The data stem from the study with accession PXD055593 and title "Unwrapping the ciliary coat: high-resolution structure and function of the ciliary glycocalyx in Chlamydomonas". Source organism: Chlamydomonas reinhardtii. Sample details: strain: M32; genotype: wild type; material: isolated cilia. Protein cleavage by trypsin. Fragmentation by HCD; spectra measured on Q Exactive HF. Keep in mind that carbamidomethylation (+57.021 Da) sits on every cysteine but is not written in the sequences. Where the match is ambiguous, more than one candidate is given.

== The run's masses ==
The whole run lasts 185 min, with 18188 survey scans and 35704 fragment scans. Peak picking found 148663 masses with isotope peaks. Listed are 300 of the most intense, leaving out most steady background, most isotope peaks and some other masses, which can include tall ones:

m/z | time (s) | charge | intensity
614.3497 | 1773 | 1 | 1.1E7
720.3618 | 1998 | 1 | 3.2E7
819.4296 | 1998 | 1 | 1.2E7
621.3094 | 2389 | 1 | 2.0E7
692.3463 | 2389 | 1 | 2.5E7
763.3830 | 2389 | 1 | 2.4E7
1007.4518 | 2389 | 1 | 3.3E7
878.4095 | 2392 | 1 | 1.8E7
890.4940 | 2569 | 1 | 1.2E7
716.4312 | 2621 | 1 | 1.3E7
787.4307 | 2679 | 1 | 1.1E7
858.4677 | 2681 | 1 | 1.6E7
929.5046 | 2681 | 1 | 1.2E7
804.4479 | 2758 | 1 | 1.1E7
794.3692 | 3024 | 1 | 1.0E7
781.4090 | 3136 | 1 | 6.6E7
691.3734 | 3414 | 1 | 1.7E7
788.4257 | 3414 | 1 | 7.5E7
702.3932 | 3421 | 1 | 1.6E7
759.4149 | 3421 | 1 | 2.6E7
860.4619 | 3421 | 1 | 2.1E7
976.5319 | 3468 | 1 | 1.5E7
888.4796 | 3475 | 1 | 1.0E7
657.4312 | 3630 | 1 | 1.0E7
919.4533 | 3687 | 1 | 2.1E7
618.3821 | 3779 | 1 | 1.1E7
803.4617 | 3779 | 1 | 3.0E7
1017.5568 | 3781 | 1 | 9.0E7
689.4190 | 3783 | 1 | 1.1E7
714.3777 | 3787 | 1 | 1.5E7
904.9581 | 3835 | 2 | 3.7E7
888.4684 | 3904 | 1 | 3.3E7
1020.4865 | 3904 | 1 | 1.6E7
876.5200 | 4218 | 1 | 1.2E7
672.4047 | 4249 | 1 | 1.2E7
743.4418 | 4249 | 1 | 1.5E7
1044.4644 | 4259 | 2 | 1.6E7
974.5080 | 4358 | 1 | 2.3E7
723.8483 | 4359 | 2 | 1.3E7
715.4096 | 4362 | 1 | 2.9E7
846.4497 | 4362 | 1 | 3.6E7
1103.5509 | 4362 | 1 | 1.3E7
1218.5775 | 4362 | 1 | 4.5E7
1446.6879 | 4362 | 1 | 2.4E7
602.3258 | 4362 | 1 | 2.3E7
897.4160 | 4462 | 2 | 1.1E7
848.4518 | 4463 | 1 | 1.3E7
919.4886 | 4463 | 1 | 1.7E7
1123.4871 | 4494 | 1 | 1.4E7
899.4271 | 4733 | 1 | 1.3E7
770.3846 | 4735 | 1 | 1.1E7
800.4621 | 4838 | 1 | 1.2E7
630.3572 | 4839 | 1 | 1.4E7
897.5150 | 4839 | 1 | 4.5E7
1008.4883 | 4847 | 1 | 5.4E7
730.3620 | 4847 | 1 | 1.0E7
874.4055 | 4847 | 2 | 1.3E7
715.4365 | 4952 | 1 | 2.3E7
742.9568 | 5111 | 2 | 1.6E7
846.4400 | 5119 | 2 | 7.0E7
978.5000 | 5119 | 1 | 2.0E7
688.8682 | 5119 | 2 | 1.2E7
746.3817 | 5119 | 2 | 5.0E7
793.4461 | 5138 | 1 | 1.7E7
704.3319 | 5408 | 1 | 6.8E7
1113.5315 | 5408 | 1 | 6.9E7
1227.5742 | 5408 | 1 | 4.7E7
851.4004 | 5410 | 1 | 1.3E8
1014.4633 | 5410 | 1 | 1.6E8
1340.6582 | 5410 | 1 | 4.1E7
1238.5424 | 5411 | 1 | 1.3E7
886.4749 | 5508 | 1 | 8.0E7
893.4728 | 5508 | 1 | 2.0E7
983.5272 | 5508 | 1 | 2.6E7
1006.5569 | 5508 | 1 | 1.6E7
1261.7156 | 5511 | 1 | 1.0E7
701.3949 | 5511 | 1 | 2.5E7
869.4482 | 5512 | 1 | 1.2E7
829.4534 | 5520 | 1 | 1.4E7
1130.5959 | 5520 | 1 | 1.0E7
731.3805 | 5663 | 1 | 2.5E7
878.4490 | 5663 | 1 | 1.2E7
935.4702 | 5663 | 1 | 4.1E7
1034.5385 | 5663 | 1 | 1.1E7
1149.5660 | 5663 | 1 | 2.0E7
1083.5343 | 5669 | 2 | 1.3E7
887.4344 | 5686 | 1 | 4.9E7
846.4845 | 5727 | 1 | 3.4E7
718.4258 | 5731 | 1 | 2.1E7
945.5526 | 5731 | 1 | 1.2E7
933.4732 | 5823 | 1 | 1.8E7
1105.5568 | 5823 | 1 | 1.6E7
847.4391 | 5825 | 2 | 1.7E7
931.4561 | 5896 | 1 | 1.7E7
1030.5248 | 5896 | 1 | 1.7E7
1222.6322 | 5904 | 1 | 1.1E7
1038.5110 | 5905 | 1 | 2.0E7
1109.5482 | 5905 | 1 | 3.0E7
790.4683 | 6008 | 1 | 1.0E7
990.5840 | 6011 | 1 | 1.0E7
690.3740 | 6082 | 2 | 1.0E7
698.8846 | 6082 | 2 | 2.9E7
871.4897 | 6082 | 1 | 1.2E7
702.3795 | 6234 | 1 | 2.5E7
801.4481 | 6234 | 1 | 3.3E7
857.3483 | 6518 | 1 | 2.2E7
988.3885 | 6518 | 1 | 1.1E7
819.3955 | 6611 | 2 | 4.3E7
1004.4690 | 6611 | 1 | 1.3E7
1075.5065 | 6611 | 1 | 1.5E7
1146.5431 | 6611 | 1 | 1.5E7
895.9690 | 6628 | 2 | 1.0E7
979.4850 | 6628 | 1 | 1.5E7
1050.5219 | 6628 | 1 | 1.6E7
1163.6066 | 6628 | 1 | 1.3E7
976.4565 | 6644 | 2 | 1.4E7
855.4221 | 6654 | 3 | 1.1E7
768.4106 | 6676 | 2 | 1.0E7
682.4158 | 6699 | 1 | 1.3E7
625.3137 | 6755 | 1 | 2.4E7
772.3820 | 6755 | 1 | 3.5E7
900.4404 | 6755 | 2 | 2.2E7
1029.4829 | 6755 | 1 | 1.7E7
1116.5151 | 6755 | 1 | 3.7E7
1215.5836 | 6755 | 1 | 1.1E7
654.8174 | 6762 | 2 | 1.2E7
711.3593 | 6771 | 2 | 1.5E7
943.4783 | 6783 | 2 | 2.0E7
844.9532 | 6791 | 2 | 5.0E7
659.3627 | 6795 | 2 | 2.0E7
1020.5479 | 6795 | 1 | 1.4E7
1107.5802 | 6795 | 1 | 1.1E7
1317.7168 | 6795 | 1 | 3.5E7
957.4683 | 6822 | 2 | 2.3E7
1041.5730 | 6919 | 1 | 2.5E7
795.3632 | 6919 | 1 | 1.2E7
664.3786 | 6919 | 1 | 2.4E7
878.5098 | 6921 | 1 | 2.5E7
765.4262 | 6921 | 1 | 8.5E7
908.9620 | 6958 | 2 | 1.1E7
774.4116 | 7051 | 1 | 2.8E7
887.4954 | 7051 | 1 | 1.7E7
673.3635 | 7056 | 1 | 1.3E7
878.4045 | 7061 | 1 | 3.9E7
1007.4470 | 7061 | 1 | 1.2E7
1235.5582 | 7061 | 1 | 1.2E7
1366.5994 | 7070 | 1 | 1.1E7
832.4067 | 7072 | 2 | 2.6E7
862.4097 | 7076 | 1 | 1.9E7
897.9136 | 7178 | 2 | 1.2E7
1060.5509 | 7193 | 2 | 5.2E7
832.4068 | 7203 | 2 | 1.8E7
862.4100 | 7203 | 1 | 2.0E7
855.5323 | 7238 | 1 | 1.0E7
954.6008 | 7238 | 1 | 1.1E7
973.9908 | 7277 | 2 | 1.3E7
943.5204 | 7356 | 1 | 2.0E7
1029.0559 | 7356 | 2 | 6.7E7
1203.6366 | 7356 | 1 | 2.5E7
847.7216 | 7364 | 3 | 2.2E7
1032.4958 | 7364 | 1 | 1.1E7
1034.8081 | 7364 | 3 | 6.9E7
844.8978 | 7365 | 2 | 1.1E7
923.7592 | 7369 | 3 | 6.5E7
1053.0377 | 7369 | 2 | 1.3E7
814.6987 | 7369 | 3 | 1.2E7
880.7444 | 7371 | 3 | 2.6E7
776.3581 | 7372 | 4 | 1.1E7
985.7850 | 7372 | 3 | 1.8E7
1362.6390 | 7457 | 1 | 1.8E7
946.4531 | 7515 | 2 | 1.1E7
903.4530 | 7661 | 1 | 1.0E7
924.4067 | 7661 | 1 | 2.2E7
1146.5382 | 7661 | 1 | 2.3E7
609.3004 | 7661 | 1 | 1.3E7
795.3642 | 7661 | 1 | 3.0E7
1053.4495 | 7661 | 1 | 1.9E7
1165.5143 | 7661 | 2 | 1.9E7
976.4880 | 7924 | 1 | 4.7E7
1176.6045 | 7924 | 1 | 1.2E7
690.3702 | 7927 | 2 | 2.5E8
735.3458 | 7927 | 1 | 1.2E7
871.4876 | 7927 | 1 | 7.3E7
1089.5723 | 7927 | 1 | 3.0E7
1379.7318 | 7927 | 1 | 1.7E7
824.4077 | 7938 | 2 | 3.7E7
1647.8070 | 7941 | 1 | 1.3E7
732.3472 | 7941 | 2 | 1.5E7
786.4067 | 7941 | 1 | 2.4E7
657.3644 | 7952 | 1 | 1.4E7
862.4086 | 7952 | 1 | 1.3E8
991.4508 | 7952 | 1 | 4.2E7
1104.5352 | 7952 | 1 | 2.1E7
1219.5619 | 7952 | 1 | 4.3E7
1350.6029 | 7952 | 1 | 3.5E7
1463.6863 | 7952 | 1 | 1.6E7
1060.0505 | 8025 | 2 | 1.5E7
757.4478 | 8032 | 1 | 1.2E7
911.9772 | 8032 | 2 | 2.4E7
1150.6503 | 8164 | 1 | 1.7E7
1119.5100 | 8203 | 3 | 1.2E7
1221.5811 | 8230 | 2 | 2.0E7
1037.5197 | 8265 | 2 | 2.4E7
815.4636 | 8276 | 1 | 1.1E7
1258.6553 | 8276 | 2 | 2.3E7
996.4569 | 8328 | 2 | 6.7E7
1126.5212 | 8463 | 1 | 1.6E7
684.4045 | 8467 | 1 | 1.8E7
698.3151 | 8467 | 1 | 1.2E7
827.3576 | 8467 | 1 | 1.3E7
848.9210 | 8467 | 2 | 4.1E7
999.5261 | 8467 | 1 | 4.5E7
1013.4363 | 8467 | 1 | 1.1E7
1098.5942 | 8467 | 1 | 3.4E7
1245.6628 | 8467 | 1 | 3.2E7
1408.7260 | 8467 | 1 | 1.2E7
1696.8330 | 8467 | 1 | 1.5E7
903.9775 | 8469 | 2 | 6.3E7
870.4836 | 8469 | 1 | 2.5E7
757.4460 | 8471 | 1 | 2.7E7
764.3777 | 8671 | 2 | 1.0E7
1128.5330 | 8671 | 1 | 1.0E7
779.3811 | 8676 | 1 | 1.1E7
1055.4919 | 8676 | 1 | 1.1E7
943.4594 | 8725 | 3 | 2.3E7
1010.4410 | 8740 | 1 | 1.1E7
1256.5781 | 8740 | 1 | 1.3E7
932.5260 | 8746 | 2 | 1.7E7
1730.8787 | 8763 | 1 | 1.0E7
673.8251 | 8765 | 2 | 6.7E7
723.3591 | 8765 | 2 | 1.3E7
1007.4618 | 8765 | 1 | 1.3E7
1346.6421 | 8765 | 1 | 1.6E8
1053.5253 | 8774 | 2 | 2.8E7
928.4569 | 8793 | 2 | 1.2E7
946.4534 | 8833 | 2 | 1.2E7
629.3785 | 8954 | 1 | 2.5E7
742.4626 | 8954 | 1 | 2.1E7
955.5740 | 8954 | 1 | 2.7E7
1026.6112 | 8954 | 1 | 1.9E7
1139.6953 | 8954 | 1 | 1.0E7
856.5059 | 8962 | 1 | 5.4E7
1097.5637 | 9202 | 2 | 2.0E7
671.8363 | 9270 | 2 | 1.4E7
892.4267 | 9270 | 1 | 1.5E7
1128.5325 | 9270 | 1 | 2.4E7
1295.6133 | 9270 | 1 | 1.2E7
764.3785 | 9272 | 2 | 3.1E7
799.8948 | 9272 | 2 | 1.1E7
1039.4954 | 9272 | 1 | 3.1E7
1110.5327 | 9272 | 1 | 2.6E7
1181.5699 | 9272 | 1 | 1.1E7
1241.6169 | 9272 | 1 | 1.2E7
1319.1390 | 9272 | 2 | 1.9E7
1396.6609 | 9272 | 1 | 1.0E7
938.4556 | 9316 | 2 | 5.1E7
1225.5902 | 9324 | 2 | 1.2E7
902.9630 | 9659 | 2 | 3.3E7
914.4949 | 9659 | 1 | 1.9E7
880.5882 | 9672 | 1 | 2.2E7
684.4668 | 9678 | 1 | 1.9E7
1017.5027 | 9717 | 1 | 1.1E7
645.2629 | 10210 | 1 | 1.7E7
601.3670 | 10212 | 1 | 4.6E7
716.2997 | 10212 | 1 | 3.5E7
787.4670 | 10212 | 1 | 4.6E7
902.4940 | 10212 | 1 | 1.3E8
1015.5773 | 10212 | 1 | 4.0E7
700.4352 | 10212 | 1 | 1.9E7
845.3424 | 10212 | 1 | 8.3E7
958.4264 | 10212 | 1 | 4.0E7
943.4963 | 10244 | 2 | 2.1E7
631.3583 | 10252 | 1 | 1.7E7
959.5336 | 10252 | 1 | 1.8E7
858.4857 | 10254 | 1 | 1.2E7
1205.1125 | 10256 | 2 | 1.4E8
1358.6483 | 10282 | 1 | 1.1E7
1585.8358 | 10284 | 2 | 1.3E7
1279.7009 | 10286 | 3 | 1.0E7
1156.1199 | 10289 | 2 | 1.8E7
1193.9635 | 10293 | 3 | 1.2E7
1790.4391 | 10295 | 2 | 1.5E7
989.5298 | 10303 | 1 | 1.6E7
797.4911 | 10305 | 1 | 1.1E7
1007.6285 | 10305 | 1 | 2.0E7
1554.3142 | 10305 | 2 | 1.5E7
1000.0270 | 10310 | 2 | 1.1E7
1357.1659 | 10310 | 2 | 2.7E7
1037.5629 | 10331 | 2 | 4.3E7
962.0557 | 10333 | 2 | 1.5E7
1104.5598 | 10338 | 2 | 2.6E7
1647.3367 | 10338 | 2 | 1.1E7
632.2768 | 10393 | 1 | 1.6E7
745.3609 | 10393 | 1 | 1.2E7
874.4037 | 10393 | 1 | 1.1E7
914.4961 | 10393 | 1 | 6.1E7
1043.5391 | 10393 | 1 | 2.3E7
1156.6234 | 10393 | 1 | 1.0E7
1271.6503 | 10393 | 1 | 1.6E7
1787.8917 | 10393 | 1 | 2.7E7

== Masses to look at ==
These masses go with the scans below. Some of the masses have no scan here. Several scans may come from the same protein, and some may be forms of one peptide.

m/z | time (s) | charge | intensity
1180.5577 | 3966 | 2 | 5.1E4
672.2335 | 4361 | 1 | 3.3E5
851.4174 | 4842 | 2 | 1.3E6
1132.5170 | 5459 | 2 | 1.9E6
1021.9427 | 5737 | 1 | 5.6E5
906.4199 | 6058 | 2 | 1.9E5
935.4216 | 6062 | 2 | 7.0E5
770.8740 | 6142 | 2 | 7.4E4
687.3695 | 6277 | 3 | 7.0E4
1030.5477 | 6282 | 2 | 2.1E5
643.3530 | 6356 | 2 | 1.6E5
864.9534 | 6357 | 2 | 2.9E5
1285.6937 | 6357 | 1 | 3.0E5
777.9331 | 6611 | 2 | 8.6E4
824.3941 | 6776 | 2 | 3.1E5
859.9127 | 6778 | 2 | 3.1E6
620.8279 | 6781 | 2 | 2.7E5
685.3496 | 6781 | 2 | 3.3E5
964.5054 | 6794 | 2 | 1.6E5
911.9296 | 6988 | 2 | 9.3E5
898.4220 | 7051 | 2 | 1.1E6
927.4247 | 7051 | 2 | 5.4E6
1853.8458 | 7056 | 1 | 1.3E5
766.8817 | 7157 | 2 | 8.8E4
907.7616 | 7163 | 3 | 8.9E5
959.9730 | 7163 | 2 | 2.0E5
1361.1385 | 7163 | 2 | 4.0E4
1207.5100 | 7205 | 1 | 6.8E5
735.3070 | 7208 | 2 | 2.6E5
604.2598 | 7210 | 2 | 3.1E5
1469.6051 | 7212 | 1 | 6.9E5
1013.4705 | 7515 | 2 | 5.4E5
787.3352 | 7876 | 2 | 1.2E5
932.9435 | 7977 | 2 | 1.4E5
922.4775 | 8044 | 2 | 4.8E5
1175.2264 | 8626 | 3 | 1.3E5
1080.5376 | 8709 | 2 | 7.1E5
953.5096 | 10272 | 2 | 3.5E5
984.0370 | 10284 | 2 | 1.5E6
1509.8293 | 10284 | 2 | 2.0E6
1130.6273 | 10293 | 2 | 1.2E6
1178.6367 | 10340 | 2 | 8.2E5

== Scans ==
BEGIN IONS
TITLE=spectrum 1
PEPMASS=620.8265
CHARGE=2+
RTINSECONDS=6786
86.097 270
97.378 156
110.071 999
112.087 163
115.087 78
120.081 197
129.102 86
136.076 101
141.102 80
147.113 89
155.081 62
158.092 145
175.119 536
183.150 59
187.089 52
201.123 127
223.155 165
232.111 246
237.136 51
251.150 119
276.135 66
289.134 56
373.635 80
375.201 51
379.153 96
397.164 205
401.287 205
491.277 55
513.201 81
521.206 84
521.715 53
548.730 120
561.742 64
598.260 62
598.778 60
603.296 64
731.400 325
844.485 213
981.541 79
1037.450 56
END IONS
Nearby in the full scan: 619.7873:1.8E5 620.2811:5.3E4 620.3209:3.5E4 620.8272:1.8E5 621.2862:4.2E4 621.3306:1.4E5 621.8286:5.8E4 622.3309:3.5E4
Annotation: 110.071 imm. H, 175.119 y1, 731.400 y7, 86.097 imm. L/I, 232.111 a2, 844.485 y8, 401.287 y3, 397.164 b3, 223.155 int(HL-CO), 112.087 imm. R-NH3, 158.092 y1-NH3, 201.123 int(LS), 251.150 int(HL), 379.153 b3-H2O, 981.541 y9, 491.277 y9^2+, 237.136 int(VH)
Best candidate: CVHLSAGDLLR
Reliability: 0.99
Other contenders: none

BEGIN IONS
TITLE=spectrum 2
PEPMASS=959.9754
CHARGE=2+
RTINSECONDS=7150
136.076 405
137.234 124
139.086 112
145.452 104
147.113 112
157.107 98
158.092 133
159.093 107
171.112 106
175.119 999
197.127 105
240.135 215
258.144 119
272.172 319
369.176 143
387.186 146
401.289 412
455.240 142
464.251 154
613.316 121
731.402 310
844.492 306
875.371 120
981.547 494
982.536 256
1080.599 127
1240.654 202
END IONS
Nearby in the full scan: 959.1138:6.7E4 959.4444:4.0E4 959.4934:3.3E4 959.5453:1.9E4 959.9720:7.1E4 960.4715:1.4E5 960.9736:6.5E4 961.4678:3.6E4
Compared with scan 1, this peptide measures about 678.30 Da heavier. Recurring here: scan 1's y1, y3, y7, y8 and y9.
Annotation: 175.119 y1, 981.547 y9, 401.289 y3, 136.076 imm. Y, 731.402 y7, 844.492 y8, 240.135 b2-H2O, 1240.654 y11, 387.186 b3, 369.176 b3-H2O, 158.092 y1-NH3, 1080.599 y10, 258.144 b2, 157.107 y1-H2O
Best candidate: KEEYECVHLSAGDLLR
Reliability: 0.98
Other contenders: none

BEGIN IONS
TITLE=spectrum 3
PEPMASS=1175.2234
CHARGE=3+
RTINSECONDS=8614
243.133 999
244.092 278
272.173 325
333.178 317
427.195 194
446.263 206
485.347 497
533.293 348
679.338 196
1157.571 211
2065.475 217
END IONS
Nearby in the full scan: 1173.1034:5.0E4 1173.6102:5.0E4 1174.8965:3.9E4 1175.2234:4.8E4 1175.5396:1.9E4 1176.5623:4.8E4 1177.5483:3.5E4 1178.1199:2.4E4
Annotation: 243.133 b2, 533.293 y5, 333.178 y3, 244.092 int(EN), 446.263 y4, 679.338 y6-NH3
Best candidate: IELENEPAFCGLGPSHAAVGMNNQAAFYSLGEK via the M+2 peak
Reliability: 0.25
Other contenders: IELEN[Deamidated]EPAFCGLGPSHAAVGMNNQAAFYSLGEK via the M+1 peak (0.10); IELENEPAFCGLGPSHAAVGMNN[Deamidated]QAAFYSLGEK via the M+1 peak (0.10); IELENEPAFCGLGPSHAAVGMN[Deamidated]NQAAFYSLGEK via the M+1 peak (0.10)
Either deamidation, or the instrument picked a heavier isotope.

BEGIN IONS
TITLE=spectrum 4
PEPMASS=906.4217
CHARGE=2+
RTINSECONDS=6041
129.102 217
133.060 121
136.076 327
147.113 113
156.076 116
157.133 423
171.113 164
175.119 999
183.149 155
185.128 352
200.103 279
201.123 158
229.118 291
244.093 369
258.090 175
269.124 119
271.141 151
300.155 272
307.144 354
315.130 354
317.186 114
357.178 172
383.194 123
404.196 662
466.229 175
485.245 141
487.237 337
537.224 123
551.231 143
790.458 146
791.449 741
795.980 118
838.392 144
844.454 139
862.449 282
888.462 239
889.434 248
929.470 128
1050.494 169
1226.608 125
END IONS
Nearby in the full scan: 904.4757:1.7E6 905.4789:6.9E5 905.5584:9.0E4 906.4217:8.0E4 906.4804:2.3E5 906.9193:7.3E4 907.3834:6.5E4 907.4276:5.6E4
Annotation: 404.196 y3, 157.133 a2, 307.144 y2, 315.130 int(DQA), 185.128 b2, 300.155 b3, 129.102 y1-H2O, 357.178 int(LDQ), 1050.494 y9-CH4SO, 271.141 int(QAA), 551.231 y4, 147.113 y1
Best candidate: ALDQAAQFESSIM[Oxidation]PCK
Reliability: 0.90
Other contenders: none

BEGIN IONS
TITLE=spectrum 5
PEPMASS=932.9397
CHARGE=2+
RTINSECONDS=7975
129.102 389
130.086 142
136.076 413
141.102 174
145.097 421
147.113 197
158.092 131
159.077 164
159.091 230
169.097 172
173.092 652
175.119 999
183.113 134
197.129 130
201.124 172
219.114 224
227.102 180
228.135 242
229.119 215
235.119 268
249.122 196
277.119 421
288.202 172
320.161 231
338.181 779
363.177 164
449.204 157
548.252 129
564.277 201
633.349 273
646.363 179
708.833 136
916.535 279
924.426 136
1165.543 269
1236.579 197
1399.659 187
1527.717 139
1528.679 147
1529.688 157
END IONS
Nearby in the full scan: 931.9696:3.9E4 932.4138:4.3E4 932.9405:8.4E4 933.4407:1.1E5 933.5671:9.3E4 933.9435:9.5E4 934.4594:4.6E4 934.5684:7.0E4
Annotation: 175.119 y1, 338.181 y2, 173.092 b2, 145.097 a2, 277.119 int(FE), 136.076 imm. Y, 1165.543 y9-NH3, 320.161 b3, 219.114 int(AF), 564.277 y4, 1236.579 y10-NH3, 249.122 int(FE-CO), 1399.659 y11-NH3, 227.102 int(PE), 159.077 int(AS), 449.204 b4, 1529.688 y12-NH3 iso1, 1528.679 y12-NH3, 1527.717 b13, 708.833 y11^2+, 924.426 prec-NH3^2+, 158.092 y1-NH3
Best candidate: TAFEYASMLMRPEYR
Reliability: 0.90
Other contenders: none

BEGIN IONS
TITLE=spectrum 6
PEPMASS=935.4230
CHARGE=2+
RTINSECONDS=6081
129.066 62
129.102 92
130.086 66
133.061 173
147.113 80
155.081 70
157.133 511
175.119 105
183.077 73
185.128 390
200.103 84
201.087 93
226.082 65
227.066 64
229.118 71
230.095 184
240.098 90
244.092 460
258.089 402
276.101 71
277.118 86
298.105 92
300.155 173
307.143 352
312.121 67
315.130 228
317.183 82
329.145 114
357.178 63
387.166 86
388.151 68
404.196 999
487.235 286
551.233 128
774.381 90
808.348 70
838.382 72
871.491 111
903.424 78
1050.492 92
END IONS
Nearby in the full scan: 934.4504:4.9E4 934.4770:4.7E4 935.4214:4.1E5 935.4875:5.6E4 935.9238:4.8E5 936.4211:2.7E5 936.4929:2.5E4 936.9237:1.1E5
Annotation: 404.196 y3, 157.133 a2, 244.092 int(DQ), 258.089 int(PC), 185.128 b2, 307.143 y2, 487.235 y4-CH4SO, 315.130 int(DQA), 230.095 int(PC-CO), 300.155 b3, 551.233 y4, 329.145 int(QAE), 201.087 int(AE), 1050.492 y9-CH4SO, 129.102 y1-H2O, 774.381 y7-CH4SO, 387.166 y3-NH3, 277.118 int(FE), 200.103 int(QA), 147.113 y1, 903.424 b8, 183.077 int(AE-H2O), 838.382 y7, 229.118 int(LD), 130.086 y1-NH3, 357.178 int(LDQ)
Best candidate: ALDQAEQFESSIM[Oxidation]PCK
Reliability: 0.99
Other contenders: none

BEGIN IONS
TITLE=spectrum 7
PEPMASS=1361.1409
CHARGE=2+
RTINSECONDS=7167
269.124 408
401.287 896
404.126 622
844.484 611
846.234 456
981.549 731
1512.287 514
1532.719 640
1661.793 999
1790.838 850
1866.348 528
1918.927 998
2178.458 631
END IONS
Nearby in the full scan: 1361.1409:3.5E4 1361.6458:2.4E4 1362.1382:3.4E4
Against scan 2, the neutral mass is about 802.33 Da heavier. The two peak together, so the shorter may have broken off the longer in the ion source. The peaks in common include that scan's y3, y8 and y9.
Annotation: 1661.793 y14, 1918.927 y16, 401.287 y3, 1790.838 y15, 981.549 y9, 404.126 int(QCD), 844.484 y8, 269.124 b3-H2O
Best candidate: GTQCDQIKEEYECVHLSAGDLLR
Reliability: 0.90
Other contenders: none

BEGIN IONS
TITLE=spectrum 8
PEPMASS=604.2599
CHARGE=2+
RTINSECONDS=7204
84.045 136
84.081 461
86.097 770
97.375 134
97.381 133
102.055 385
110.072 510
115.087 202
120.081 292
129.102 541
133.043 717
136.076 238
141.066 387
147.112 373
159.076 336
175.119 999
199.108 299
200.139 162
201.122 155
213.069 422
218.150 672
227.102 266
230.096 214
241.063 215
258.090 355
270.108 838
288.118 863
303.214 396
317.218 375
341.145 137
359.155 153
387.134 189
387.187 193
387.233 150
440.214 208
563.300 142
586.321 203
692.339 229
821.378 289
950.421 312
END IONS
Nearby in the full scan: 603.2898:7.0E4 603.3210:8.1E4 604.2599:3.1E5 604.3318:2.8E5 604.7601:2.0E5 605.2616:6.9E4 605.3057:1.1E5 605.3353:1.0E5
Annotation: 175.119 y1, 133.043 a1, 84.081 imm. K-NH3, 303.214 y2, 102.055 imm. E, 258.090 b2, 950.421 y7, 821.378 y6, 692.339 y5, 230.096 a2, 387.134 b3, 563.300 y4, 84.045 imm. E-H2O
Best candidate: CPEEEMEKR
Reliability: 0.99
Other contenders: none

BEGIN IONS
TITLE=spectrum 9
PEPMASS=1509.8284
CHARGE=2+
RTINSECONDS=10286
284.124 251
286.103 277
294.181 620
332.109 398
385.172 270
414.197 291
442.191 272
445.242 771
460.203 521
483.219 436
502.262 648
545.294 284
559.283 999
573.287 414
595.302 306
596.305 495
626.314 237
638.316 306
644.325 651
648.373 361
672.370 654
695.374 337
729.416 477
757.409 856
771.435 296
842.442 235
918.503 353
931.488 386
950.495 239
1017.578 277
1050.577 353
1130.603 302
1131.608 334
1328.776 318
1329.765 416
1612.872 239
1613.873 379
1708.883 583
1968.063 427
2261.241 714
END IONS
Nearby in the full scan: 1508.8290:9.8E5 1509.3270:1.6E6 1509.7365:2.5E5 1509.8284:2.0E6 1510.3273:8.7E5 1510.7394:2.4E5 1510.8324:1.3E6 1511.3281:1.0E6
Annotation: 559.283 y7, 757.409 b7, 445.242 y5, 672.370 y8, 644.325 b6, 502.262 y6, 294.181 int(PPV), 460.203 b4, 596.305 int(PADAQI), 729.416 a7, 483.219 int(PADAQ), 573.287 b5, 332.109 int(SED), 1613.873 y17 iso1, 918.503 y10, 1050.577 b10, 771.435 y9, 545.294 a5, 1017.578 y11, 442.191 b4-H2O, 284.124 int(PAD), 1612.872 y17, 626.314 b6-H2O
Best candidate: KSEDIALPPVPGSLPADAQIVFVLGGPGSGK via the M+2 peak
Reliability: 0.75
Other contenders: KSEDIALPPVPGSLPADAQ[Deamidated]IVFVLGGPGSGK via the M+1 peak (0.15)
Either deamidation, or the instrument picked a heavier isotope.

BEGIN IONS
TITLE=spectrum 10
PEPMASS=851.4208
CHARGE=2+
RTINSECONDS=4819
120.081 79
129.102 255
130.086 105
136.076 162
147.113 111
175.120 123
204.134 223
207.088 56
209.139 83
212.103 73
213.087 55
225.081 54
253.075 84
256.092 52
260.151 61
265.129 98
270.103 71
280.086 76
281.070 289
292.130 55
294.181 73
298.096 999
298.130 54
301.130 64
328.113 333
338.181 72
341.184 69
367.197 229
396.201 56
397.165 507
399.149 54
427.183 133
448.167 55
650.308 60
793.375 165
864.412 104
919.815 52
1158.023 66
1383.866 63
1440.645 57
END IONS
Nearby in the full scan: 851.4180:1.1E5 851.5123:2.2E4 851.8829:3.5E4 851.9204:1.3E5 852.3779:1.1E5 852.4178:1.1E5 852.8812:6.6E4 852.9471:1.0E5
Annotation: 298.096 b2, 397.165 b3, 328.113 int(PDD), 129.102 y1-H2O, 367.197 y3, 204.134 y2, 793.375 y7, 136.076 imm. Y, 427.183 int(PDDV), 147.113 y1, 130.086 y1-NH3, 864.412 y8, 280.086 b2-H2O, 270.103 a2, 650.308 b6-H2O, 213.087 int(PD), 399.149 int(APDD)
Best candidate: CHVISAVAAPDDVYGK
Reliability: 0.90
Other contenders: none

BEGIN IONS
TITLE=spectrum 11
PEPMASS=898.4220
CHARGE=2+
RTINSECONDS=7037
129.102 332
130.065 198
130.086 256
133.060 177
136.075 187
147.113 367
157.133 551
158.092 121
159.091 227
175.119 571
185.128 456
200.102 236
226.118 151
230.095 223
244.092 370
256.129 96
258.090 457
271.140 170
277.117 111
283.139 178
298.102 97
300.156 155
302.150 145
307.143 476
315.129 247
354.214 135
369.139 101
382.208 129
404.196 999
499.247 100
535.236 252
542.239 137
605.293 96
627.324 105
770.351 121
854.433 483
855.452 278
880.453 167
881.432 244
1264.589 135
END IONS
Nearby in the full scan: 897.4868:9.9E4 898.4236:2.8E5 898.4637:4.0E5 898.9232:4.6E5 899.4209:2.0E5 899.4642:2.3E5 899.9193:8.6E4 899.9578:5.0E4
Compared with scan 4, this peptide measures about 16.00 Da lighter. Shared peaks include that scan's b2, b3, y1, y2 and y3. Shifted by that mass: scan 4's y4 to 535.236.
Annotation: 404.196 y3, 157.133 a2, 307.143 y2, 185.128 b2, 147.113 y1, 129.102 y1-H2O, 130.086 y1-NH3, 535.236 y4, 315.129 int(DQA), 271.140 int(QAA), 300.156 b3, 499.247 b5
Best candidate: ALDQAAQFESSIMPCK
Reliability: 0.90
Other contenders: none

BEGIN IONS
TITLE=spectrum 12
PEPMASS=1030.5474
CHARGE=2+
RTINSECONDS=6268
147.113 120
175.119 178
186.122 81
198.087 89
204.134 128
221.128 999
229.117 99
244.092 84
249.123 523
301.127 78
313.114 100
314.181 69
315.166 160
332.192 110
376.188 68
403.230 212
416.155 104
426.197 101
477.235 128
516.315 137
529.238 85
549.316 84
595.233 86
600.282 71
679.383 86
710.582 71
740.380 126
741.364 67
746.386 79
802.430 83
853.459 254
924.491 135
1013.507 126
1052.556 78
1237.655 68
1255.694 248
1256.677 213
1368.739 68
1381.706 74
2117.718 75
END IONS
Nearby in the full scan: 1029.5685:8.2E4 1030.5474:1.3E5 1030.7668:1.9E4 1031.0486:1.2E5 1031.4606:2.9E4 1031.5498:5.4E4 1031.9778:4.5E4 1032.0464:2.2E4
Annotation: 221.128 a2, 249.123 b2, 1255.694 y11, 403.230 y4, 315.166 y3-NH3, 516.315 y5, 204.134 y2, 477.235 b4, 147.113 y1, 332.192 y3, 416.155 int(DHY), 229.117 int(LD), 679.383 y6, 529.238 int(DHYL), 244.092 int(DQ), 186.122 y2-H2O, 301.127 int(HY), 1381.706 b12, 314.181 y3-H2O, 1237.655 y11-H2O, 376.188 int(FLD)
Best candidate: TFLDQSLPVKDHYLAQGK
Reliability: 0.99
Other contenders: none

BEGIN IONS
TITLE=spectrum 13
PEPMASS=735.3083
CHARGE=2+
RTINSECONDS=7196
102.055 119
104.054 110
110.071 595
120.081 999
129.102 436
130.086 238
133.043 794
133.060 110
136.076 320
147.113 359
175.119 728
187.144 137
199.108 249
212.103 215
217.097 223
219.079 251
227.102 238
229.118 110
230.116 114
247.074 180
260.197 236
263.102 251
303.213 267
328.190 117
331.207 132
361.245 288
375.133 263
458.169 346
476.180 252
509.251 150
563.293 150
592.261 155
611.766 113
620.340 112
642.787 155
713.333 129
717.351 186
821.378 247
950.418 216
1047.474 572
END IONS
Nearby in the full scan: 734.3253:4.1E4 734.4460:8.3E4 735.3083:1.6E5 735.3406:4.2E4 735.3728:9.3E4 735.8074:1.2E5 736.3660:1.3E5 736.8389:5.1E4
Against scan 8, the neutral mass is about 262.10 Da heavier. The two peak together, so the shorter may have broken off the longer in the ion source. The peaks in common include scan 8's y1, y2, y4, y6 and y7.
Annotation: 120.081 imm. F, 133.043 imm. C(cam), 175.119 y1, 1047.474 y8, 303.213 y2, 263.102 b2, 821.378 y6, 950.418 y7, 563.293 y4, 102.055 imm. E, 104.054 imm. M
Best candidate: FDCPEEEMEKR
Reliability: 0.99
Other contenders: none

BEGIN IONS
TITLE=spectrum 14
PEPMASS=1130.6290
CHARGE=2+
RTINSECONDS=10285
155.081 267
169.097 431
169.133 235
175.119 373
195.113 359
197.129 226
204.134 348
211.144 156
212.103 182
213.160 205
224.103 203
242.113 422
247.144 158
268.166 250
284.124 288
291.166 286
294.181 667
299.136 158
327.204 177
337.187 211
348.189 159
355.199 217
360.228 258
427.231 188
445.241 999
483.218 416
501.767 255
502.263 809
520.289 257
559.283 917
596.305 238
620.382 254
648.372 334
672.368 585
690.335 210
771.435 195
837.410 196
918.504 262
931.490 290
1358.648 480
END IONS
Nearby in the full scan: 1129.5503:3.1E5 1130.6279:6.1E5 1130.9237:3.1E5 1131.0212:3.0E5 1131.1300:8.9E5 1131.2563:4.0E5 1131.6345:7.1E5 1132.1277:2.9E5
Annotation: 445.241 y5, 559.283 y7, 502.263 y6, 294.181 b3, 672.368 y8, 169.097 int(PA), 242.113 int(PGS), 483.218 int(PADAQ), 195.113 b2, 204.134 y2, 648.372 b7, 931.490 b10, 284.124 int(PAD), 291.166 y3, 155.081 int(PG), 918.504 y10, 360.228 int(IVF), 596.305 int(PADAQI), 169.133 int(PV-CO), 197.129 int(PV), 355.199 int(PGSL), 213.160 int(IV), 224.103 int(PGS-H2O), 771.435 y9, 427.231 y5-H2O, 212.103 int(GGP), 327.204 int(VLGG), 348.189 y4, 299.136 int(GPGS), 247.144 int(VF), 211.144 int(LP)
Best candidate: PPVPGSLPADAQIVFVLGGPGSGK
Reliability: 0.99
Other contenders: none

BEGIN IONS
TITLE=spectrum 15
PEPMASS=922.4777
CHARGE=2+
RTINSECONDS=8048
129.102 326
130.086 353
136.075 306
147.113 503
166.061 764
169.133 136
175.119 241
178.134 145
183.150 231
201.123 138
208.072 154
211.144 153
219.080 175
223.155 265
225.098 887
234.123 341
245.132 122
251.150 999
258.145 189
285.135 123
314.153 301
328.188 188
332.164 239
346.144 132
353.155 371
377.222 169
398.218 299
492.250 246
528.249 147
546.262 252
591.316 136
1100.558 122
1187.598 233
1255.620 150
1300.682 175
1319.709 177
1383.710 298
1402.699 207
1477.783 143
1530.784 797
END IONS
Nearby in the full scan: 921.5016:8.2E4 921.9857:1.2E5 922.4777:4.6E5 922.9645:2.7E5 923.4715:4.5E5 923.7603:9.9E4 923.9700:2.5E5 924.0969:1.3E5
Annotation: none
Best candidate: unknown

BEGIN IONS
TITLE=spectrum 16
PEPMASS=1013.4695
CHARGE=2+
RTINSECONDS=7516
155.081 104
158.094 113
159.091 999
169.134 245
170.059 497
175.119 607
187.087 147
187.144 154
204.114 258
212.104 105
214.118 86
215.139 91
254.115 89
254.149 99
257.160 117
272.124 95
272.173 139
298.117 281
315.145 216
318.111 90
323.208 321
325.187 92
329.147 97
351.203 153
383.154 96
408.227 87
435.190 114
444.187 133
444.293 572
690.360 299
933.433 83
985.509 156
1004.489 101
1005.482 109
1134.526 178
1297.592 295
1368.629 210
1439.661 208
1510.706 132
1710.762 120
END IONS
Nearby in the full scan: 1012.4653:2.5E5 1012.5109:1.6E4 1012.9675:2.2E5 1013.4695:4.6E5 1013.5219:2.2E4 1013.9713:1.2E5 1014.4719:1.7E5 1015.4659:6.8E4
Annotation: 159.091 imm. W, 175.119 y1, 444.293 y4, 690.360 y6, 298.117 b2-NH3, 315.145 b2, 444.187 b3, 257.160 y2-NH3, 435.190 int(AAYE), 158.094 y1-NH3, 1004.489 y10, 329.147 int(QEA), 272.124 int(EAA), 318.111 int(MDA), 254.115 int(EAA-H2O), 214.118 int(AAA)
Best candidate: WQEAAAAYEAAGDMDAVVR via the M+2 peak
Reliability: 0.90
Other contenders: none

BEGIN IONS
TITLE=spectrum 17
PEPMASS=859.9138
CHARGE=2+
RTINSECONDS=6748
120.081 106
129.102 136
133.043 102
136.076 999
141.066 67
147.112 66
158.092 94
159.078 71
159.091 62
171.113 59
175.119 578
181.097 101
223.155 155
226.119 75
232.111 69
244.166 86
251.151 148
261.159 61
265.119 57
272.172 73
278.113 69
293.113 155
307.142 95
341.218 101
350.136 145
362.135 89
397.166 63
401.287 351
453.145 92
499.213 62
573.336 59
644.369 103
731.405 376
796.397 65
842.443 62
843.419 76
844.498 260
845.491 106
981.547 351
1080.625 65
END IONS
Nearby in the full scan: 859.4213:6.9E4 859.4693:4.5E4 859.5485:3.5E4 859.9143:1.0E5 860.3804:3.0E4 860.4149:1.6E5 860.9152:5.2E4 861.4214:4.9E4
Compared with scan 1, the neutral mass is about 478.17 Da heavier. Shared peaks include scan 1's y1, y3, y7, y8 and y9.
Annotation: 136.076 imm. Y, 175.119 y1, 731.405 y7, 981.547 y9, 401.287 y3, 844.498 y8, 223.155 int(HL-CO), 293.113 int(YE), 251.151 int(HL), 350.136 b3, 644.369 y6, 133.043 imm. C(cam), 158.092 y1-NH3, 453.145 int(YEC), 159.078 a2, 1080.625 y10, 397.166 int(CVH), 573.336 y5, 265.119 int(YE-CO)
Best candidate: ADYECVHLSAGDLLR
Reliability: 0.99
Other contenders: none

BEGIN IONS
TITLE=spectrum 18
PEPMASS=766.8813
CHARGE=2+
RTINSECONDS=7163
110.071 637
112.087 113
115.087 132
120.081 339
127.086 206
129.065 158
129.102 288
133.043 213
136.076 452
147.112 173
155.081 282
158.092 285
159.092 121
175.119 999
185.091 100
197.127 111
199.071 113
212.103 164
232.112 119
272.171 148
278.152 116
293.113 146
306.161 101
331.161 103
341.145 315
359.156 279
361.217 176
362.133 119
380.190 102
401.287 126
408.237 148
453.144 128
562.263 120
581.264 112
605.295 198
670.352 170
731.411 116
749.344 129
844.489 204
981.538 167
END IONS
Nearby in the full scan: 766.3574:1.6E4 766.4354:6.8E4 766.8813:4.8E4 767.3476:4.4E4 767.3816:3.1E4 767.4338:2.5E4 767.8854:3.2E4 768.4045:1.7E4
Against scan 17, the neutral mass is about 186.07 Da lighter. Recurring here: that scan's y1, y3, y7, y8 and y9.
Annotation: 175.119 y1, 110.071 imm. H, 136.076 imm. Y, 158.092 y1-NH3, 133.043 imm. C(cam), 844.489 y8, 981.538 y9, 293.113 b2, 453.144 b3, 401.287 y3, 731.411 y7, 112.087 imm. R-NH3
Best candidate: YECVHLSAGDLLR
Reliability: 0.99
Other contenders: none

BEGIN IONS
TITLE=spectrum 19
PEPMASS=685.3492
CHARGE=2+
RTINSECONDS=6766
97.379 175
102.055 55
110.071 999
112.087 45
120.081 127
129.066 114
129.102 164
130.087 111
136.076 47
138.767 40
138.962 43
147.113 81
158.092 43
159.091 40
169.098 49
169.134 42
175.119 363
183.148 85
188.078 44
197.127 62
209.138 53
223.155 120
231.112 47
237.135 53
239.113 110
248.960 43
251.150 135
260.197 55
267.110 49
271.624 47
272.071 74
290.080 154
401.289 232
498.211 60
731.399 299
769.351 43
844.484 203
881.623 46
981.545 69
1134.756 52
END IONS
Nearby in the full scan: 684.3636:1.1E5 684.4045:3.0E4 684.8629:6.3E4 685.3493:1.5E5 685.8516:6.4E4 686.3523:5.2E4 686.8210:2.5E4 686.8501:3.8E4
Compared with scan 1, the neutral mass is about 129.05 Da heavier. The two peak together, so the shorter may have broken off the longer in the ion source. The peaks in common include scan 1's y1, y3, y7, y8 and y9.
Annotation: 110.071 imm. H, 175.119 y1, 731.399 y7, 401.289 y3, 844.484 y8, 290.080 b2, 251.150 int(HL), 223.155 int(HL-CO), 129.066 int(AG), 272.071 b2-H2O, 981.545 y9, 102.055 a1, 209.138 int(VH-CO), 237.135 int(VH), 112.087 imm. R-NH3, 158.092 y1-NH3
Best candidate: ECVHLSAGDLLR
Reliability: 0.99
Other contenders: none

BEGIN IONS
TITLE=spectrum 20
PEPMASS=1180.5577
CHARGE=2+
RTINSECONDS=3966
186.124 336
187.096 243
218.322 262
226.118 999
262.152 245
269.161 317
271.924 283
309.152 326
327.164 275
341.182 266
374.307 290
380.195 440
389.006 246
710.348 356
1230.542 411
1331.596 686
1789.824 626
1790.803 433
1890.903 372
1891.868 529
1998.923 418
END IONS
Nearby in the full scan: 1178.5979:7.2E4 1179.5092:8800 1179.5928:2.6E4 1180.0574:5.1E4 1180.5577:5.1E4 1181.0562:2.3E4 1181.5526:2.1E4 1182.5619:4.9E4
Annotation: 226.118 b3, 1331.596 y13, 1789.824 y19, 380.195 b5-H2O, 1230.542 y12, 1890.903 y20, 710.348 y6, 341.182 int(PAAT), 262.152 y2
Best candidate: GPAATATGGGSSITSTSASSPTSYSR via the M+1 peak
Reliability: 0.90
Other contenders: none

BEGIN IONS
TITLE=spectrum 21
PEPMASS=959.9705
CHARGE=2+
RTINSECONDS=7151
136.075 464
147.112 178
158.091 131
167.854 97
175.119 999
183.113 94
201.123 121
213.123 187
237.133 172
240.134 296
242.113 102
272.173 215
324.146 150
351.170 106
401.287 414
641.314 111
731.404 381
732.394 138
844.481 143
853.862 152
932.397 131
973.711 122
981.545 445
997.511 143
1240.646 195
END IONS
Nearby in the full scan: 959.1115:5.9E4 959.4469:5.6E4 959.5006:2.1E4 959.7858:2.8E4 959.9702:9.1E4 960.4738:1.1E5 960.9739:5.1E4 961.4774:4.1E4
Same precursor as scan 2 and at about the same time. Shared peaks include that scan's y1, y3, y7, y8, y9 and y11.
Annotation: 175.119 y1, 136.075 imm. Y, 981.545 y9, 401.287 y3, 731.404 y7, 240.134 b2-H2O, 1240.646 y11, 237.133 int(VH), 844.481 y8, 158.091 y1-NH3, 201.123 int(LS), 183.113 int(LS-H2O)
Best candidate: KEEYECVHLSAGDLLR
Reliability: 0.90
Other contenders: none

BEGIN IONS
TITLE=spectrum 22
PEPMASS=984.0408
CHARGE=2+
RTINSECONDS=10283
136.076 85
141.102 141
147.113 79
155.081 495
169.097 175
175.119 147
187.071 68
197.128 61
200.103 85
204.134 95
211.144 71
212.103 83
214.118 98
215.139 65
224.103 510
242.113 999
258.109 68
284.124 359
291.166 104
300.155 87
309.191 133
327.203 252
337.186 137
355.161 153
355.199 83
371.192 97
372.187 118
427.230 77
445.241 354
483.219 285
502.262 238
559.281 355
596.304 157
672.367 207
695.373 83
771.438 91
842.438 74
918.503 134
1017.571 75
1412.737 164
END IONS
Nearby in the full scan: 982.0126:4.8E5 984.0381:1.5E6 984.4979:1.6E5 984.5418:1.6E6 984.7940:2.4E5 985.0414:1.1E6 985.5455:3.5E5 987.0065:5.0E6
Compared with scan 14, the neutral mass is about 293.18 Da lighter. The peaks in common include that scan's y2, y3, y5, y6, y7, y8, y9 and y10. Moved by the same mass: scan 14's b7 to 355.199 (b4 here).
Annotation: 242.113 b3, 224.103 b3-H2O, 155.081 b2, 284.124 int(PAD), 559.281 y7, 445.241 y5, 483.219 int(PADAQ), 327.203 a4, 502.262 y6, 672.367 y8, 169.097 int(PA), 596.304 int(PADAQI), 355.161 int(PADA), 141.102 int(PA-CO), 337.186 b4-H2O, 918.503 y10, 291.166 y3, 214.118 a3, 204.134 y2, 771.438 y9, 200.103 int(AQ), 212.103 int(GGP), 355.199 b4, 147.113 y1, 427.230 y5-H2O, 1017.571 y11, 211.144 int(LP), 258.109 int(ADA), 187.071 int(AD)
Best candidate: PGSLPADAQIVFVLGGPGSGK
Reliability: 0.99
Other contenders: none

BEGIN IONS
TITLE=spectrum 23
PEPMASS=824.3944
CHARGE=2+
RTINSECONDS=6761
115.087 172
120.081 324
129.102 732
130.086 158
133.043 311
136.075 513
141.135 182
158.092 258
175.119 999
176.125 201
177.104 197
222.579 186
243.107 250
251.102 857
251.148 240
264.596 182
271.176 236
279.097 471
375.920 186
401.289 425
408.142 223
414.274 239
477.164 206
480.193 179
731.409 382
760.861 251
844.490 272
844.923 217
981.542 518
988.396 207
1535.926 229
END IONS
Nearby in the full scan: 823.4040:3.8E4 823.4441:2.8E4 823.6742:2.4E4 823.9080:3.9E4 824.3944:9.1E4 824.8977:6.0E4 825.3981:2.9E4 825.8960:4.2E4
Relative to scan 17, the neutral mass is about 71.04 Da lighter. The two peak together, so the shorter may have broken off the longer in the ion source. The peaks in common include that scan's y1, y3, y7, y8 and y9. Shifted by that mass: scan 17's b3 to 279.097 (b2 here).
Annotation: 175.119 y1, 251.102 a2, 981.542 y9, 136.075 imm. Y, 279.097 b2, 401.289 y3, 731.409 y7, 133.043 imm. C(cam), 844.490 y8, 158.092 y1-NH3, 251.148 int(HL), 271.176 y2-NH3, 408.142 b3
Best candidate: DYECVHLSAGDLLR
Reliability: 0.99
Other contenders: none

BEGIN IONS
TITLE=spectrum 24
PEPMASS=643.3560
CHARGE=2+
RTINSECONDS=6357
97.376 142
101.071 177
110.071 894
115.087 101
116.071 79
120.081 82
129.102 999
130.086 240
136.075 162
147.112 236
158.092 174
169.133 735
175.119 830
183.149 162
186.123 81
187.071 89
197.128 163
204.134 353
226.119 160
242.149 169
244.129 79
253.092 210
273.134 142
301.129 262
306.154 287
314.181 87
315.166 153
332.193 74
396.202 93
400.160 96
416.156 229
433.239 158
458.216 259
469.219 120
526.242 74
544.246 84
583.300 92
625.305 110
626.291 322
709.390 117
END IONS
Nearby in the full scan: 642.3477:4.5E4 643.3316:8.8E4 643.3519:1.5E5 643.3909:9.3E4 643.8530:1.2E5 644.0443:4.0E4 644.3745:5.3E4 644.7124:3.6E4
Annotation: 129.102 y1-H2O, 110.071 imm. H, 169.133 a2, 204.134 y2, 130.086 y1-NH3, 147.112 y1, 416.156 int(DHY), 101.071 imm. Q, 197.128 b2, 136.075 imm. Y, 433.239 y4, 315.166 y3-NH3, 709.390 y6, 314.181 y3-H2O, 186.123 y2-H2O, 332.193 y3
Best candidate: PVKDHYLTQGK
Reliability: 0.99
Other contenders: none

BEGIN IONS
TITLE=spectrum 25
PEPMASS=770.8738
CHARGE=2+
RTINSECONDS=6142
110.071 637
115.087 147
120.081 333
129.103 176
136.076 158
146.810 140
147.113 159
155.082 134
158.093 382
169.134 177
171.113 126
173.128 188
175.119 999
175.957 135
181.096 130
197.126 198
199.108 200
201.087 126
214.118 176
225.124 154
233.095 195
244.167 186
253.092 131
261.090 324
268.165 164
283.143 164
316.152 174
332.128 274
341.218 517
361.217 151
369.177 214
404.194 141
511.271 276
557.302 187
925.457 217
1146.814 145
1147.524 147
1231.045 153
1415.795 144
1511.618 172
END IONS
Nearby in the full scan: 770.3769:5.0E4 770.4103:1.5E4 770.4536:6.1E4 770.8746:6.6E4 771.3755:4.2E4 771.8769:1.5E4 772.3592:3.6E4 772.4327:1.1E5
Annotation: 175.119 y1, 110.071 imm. H, 158.093 y1-NH3, 261.090 b2, 511.271 y5, 332.128 b3, 925.457 y8, 233.095 a2, 214.118 int(AAA)
Best candidate: MEAAAAAWLDAHGAR
Reliability: 0.90
Other contenders: none

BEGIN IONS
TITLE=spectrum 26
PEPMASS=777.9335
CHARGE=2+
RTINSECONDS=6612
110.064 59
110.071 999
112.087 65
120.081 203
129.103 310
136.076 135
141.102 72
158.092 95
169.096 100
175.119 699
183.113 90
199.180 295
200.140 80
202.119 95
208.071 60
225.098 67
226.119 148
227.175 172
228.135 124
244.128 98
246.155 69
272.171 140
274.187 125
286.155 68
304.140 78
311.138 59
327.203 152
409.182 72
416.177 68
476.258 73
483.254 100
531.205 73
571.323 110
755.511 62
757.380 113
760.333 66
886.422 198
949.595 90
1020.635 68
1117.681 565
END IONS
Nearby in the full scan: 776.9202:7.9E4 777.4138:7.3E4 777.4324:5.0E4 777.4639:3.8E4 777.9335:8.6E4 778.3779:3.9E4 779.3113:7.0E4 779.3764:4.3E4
Annotation: 110.071 imm. H, 175.119 y1, 1117.681 y11, 199.180 int(LL-CO), 227.175 int(LL), 226.119 int(PAG), 169.096 int(PA), 158.092 y1-NH3, 949.595 y9, 476.258 int(PAGHL), 141.102 int(PA-CO), 246.155 y2, 1020.635 y10, 225.098 int(SH), 112.087 imm. R-NH3, 755.511 y7
Best candidate: DPSHPAGHLLGLLAR via the M+1 peak
Reliability: 0.85
Other contenders: none

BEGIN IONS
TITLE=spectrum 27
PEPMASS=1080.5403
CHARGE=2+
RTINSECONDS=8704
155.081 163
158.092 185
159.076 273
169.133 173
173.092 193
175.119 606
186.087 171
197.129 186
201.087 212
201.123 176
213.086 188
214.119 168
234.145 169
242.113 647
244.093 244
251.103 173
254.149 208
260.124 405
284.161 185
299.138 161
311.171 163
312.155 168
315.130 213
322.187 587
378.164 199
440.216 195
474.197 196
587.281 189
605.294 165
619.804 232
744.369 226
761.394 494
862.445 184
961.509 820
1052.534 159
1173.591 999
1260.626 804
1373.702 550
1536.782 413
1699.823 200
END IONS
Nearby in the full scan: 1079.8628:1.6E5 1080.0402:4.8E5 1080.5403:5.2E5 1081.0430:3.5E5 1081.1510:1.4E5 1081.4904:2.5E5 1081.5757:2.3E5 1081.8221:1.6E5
Annotation: 1173.591 y10, 961.509 y8, 1260.626 y11, 242.113 b3-H2O, 175.119 y1, 322.187 y2, 1373.702 y12, 761.394 y6, 1536.782 y13, 260.124 b3, 159.076 b2, 244.093 int(NE), 744.369 y6-NH3, 1699.823 y14, 440.216 int(YYL), 587.281 int(PVNEF), 213.086 int(PD), 197.129 int(PV), 158.092 y1-NH3, 862.445 y7, 201.123 int(LS), 169.133 int(PV-CO), 251.103 int(SY), 312.155 int(PDV), 214.119 int(VN), 605.294 b6-H2O, 311.171 int(PVN)
Best candidate: TGTLSYYLSPDVTPVNEFR via the M+1 peak
Reliability: 0.99
Other contenders: none

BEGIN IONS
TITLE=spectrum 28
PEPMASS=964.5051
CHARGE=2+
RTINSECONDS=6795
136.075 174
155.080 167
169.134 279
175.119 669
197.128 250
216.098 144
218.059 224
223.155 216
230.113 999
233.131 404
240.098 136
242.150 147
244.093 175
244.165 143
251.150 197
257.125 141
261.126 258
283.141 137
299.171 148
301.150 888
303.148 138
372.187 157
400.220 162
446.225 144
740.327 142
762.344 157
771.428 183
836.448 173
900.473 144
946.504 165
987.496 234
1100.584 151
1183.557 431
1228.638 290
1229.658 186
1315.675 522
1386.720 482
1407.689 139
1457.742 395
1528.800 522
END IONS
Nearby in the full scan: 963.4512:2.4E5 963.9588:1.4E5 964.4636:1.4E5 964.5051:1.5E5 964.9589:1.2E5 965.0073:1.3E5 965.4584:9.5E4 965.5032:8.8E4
Annotation: 230.113 b2, 301.150 b3, 175.119 y1, 1528.800 y16, 1315.675 y13, 1386.720 y14, 1457.742 y15, 1228.638 b14, 987.496 y9, 771.428 y7, 400.220 b4, 1100.584 y10, 299.171 int(QAV), 242.150 int(AVA), 216.098 int(ASG), 900.473 y8, 283.141 b3-H2O
Best candidate: TQAVAAASGALSEAHAAFVR
Reliability: 0.99
Other contenders: none

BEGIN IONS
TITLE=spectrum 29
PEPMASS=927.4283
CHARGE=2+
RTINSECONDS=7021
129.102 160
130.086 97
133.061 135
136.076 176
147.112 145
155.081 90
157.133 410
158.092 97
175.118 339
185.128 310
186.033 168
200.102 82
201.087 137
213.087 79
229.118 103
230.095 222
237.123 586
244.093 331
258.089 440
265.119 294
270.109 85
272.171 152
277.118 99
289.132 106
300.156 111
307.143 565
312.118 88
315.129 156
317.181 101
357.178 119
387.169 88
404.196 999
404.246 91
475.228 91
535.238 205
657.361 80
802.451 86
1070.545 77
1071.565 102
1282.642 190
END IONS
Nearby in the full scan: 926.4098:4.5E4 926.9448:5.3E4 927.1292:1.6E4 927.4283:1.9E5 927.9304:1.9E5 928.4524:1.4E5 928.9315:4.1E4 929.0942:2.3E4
Compared with scan 6, the neutral mass is about 15.99 Da lighter. Shared peaks include scan 6's b2, b3, y1, y2 and y3. Moved by the same mass: scan 6's y4 to 535.238.
Annotation: 404.196 y3, 307.143 y2, 157.133 a2, 185.128 b2, 535.238 y4, 129.102 y1-H2O, 315.129 int(DQA), 147.112 y1, 357.178 int(LDQ), 300.156 b3, 289.132 y2-H2O, 130.086 y1-NH3, 387.169 y3-NH3
Best candidate: ALDQAEQFESSIMPCK
Reliability: 0.90
Other contenders: none

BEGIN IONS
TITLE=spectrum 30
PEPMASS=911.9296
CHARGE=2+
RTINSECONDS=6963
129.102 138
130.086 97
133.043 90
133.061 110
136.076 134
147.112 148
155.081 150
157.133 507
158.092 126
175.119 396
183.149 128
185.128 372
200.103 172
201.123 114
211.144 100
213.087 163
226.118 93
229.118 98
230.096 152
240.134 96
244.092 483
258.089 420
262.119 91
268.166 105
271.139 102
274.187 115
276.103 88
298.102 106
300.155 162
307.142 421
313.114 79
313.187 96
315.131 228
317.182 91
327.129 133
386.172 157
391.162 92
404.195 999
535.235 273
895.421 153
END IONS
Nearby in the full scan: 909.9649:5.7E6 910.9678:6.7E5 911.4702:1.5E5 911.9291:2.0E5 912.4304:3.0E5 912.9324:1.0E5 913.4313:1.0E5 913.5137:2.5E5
Annotation: 404.195 y3, 157.133 a2, 307.142 y2, 185.128 b2, 535.235 y4, 315.131 int(DQA), 300.155 b3, 147.112 y1, 129.102 y1-H2O, 271.139 int(QAA), 130.086 y1-NH3, 391.162 int(FEN), 133.043 imm. C(cam)
Best candidate: ALDQAAQFENSIMPCK
Reliability: 0.90
Other contenders: none

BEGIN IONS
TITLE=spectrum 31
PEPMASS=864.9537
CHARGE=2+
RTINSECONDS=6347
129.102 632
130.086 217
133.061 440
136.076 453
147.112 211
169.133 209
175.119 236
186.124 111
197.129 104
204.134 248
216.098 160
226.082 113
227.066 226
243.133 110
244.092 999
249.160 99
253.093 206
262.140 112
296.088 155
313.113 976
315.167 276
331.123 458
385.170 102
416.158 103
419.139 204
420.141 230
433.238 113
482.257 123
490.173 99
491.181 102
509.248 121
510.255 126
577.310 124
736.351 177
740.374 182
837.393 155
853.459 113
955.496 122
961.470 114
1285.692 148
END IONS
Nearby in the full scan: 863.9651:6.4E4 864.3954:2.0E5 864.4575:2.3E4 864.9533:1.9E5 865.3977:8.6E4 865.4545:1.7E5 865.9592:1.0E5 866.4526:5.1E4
Against scan 24, the neutral mass is about 443.20 Da heavier. The two peak together, so the shorter may have broken off the longer in the ion source. Recurring here: scan 24's y1, y2 and y4.
Annotation: 244.092 b2, 313.113 b3-H2O, 129.102 y1-H2O, 331.123 b3, 136.076 imm. Y, 315.167 y3-NH3, 204.134 y2, 227.066 b2-NH3, 130.086 y1-NH3, 147.112 y1, 169.133 int(PV-CO), 253.093 int(DH), 740.374 int(PVKDHY), 216.098 a2, 1285.692 y11, 577.310 int(PVKDH), 961.470 y8, 433.238 y4, 226.082 b2-H2O, 186.124 y2-H2O, 197.129 int(PV), 416.158 int(DHY)
Best candidate: DQSLPVKDHYLTQGK
Reliability: 0.99
Other contenders: none

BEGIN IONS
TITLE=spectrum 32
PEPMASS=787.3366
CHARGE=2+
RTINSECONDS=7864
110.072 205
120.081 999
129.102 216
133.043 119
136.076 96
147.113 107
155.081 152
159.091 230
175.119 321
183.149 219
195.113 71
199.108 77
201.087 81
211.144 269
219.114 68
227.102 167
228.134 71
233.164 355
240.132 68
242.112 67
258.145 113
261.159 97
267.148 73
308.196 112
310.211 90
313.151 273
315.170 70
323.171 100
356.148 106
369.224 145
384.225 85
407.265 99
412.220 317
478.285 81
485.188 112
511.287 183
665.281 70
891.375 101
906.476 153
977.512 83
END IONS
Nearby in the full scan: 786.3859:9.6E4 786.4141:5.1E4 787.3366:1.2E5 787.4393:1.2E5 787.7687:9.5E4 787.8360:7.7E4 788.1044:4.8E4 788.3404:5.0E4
Annotation: 120.081 imm. F, 233.164 a2, 129.102 y1-H2O, 133.043 imm. C(cam), 258.145 y2-H2O, 485.188 int(PEEE), 147.113 y1, 356.148 int(PEE), 891.375 y7, 261.159 b2, 665.281 y5
Best candidate: LFFDCPEEEMEK
Reliability: 0.75
Other contenders: none

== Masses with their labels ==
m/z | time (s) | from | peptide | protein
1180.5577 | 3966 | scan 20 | GPAATATGGGSSITSTSASSPTSYSR via the M+1 peak | Uncharacterized protein (A0A2K3DGY1)
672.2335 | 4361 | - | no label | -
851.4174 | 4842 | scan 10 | CHVISAVAAPDDVYGK | adenylate kinase (A0A2K3E6L7)
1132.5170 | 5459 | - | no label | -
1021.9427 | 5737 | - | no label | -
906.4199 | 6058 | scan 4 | ALDQAAQFESSIM[Oxidation]PCK | adenylate kinase (A0A2K3E6L7)
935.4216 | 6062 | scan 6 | ALDQAEQFESSIM[Oxidation]PCK | adenylate kinase (A0A2K3E6L7)
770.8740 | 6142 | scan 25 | MEAAAAAWLDAHGAR | Uncharacterized protein (A0A2K3DGY1)
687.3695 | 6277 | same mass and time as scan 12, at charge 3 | TFLDQSLPVKDHYLAQGK | adenylate kinase (A0A2K3E6L7)
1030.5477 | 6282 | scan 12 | TFLDQSLPVKDHYLAQGK | adenylate kinase (A0A2K3E6L7)
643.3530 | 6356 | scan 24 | PVKDHYLTQGK | adenylate kinase (A0A2K3E6L7)
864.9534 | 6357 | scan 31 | DQSLPVKDHYLTQGK | adenylate kinase (A0A2K3E6L7)
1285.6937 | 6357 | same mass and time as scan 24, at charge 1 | PVKDHYLTQGK | adenylate kinase (A0A2K3E6L7)
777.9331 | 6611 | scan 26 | DPSHPAGHLLGLLAR via the M+1 peak | Uncharacterized protein (A0A2K3DGY1)
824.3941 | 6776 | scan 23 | DYECVHLSAGDLLR | adenylate kinase (A0A2K3E6L7)
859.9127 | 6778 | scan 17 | ADYECVHLSAGDLLR | adenylate kinase (A0A2K3E6L7)
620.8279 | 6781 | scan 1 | CVHLSAGDLLR | adenylate kinase (A0A2K3E6L7)
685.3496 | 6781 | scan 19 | ECVHLSAGDLLR | adenylate kinase (A0A2K3E6L7)
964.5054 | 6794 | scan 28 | TQAVAAASGALSEAHAAFVR | Uncharacterized protein (A0A2K3DGY1)
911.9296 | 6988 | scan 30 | ALDQAAQFENSIMPCK | adenylate kinase (A0A2K3E6L7)
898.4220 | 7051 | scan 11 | ALDQAAQFESSIMPCK | adenylate kinase (A0A2K3E6L7)
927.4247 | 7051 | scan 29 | ALDQAEQFESSIMPCK | adenylate kinase (A0A2K3E6L7)
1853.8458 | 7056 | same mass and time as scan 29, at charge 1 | ALDQAEQFESSIMPCK | adenylate kinase (A0A2K3E6L7)
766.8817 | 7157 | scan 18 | YECVHLSAGDLLR | adenylate kinase (A0A2K3E6L7)
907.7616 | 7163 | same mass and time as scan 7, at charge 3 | GTQCDQIKEEYECVHLSAGDLLR | adenylate kinase (A0A2K3E6L7)
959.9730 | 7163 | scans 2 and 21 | KEEYECVHLSAGDLLR | adenylate kinase (A0A2K3E6L7)
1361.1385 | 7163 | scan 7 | GTQCDQIKEEYECVHLSAGDLLR | adenylate kinase (A0A2K3E6L7)
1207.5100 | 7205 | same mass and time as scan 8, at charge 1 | CPEEEMEKR | adenylate kinase (A0A2K3E6L7)
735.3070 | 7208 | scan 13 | FDCPEEEMEKR | adenylate kinase (A0A2K3E6L7)
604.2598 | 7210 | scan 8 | CPEEEMEKR | adenylate kinase (A0A2K3E6L7)
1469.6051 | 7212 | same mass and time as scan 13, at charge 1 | FDCPEEEMEKR | adenylate kinase (A0A2K3E6L7)
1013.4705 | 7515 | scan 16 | WQEAAAAYEAAGDMDAVVR via the M+2 peak | IFT144
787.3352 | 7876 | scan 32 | LFFDCPEEEMEK (uncertain) | adenylate kinase (A0A2K3E6L7), if the peptide is right
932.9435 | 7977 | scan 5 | TAFEYASMLMRPEYR | IFT144
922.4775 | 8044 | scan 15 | no label | -
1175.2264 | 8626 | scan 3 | IELENEPAFCGLGPSHAAVGMNNQAAFYSLGEK via the M+2 peak (only a guess) | IFT144, if the peptide is right
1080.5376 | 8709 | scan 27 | TGTLSYYLSPDVTPVNEFR via the M+1 peak | IFT144
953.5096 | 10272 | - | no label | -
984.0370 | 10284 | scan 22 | PGSLPADAQIVFVLGGPGSGK | adenylate kinase (A0A2K3E6L7)
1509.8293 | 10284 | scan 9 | KSEDIALPPVPGSLPADAQIVFVLGGPGSGK via the M+2 peak (uncertain) | adenylate kinase (A0A2K3E6L7)
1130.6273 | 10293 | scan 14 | PPVPGSLPADAQIVFVLGGPGSGK | adenylate kinase (A0A2K3E6L7)
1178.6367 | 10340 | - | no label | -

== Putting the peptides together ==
- Scans 1, 2, 4, 6, 7, 8, 9, 10, 11, 12, 13, 14, 17, 18, 19, 21, 22, 23, 24, 29, 30 and 31: 19 peptides of adenylate kinase (CHLRE_01g029750v5, A0A2K3E6L7). These scans cover residues 51-74, 83-97, 149-164, 169-179, 206-236, 368-383, 514-536, 588-603, 1081-1098 and 1127-1157 of its 1747 residues. Scan 32 may belong here too.
- Scans 5, 16 and 27: 3 peptides of Intraflagellar transport protein 144 (IFT144, A9XPA7). These scans cover residues 506-524, 929-947 and 1222-1236 of its 1367 residues. Scan 3 may belong here too.
- Scans 20, 25, 26 and 28: 4 peptides of Uncharacterized protein (CHLRE_08g367250v5, A0A2K3DGY1). These scans cover residues 490-504, 710-729, 788-802 and 1051-1076 of its 1631 residues.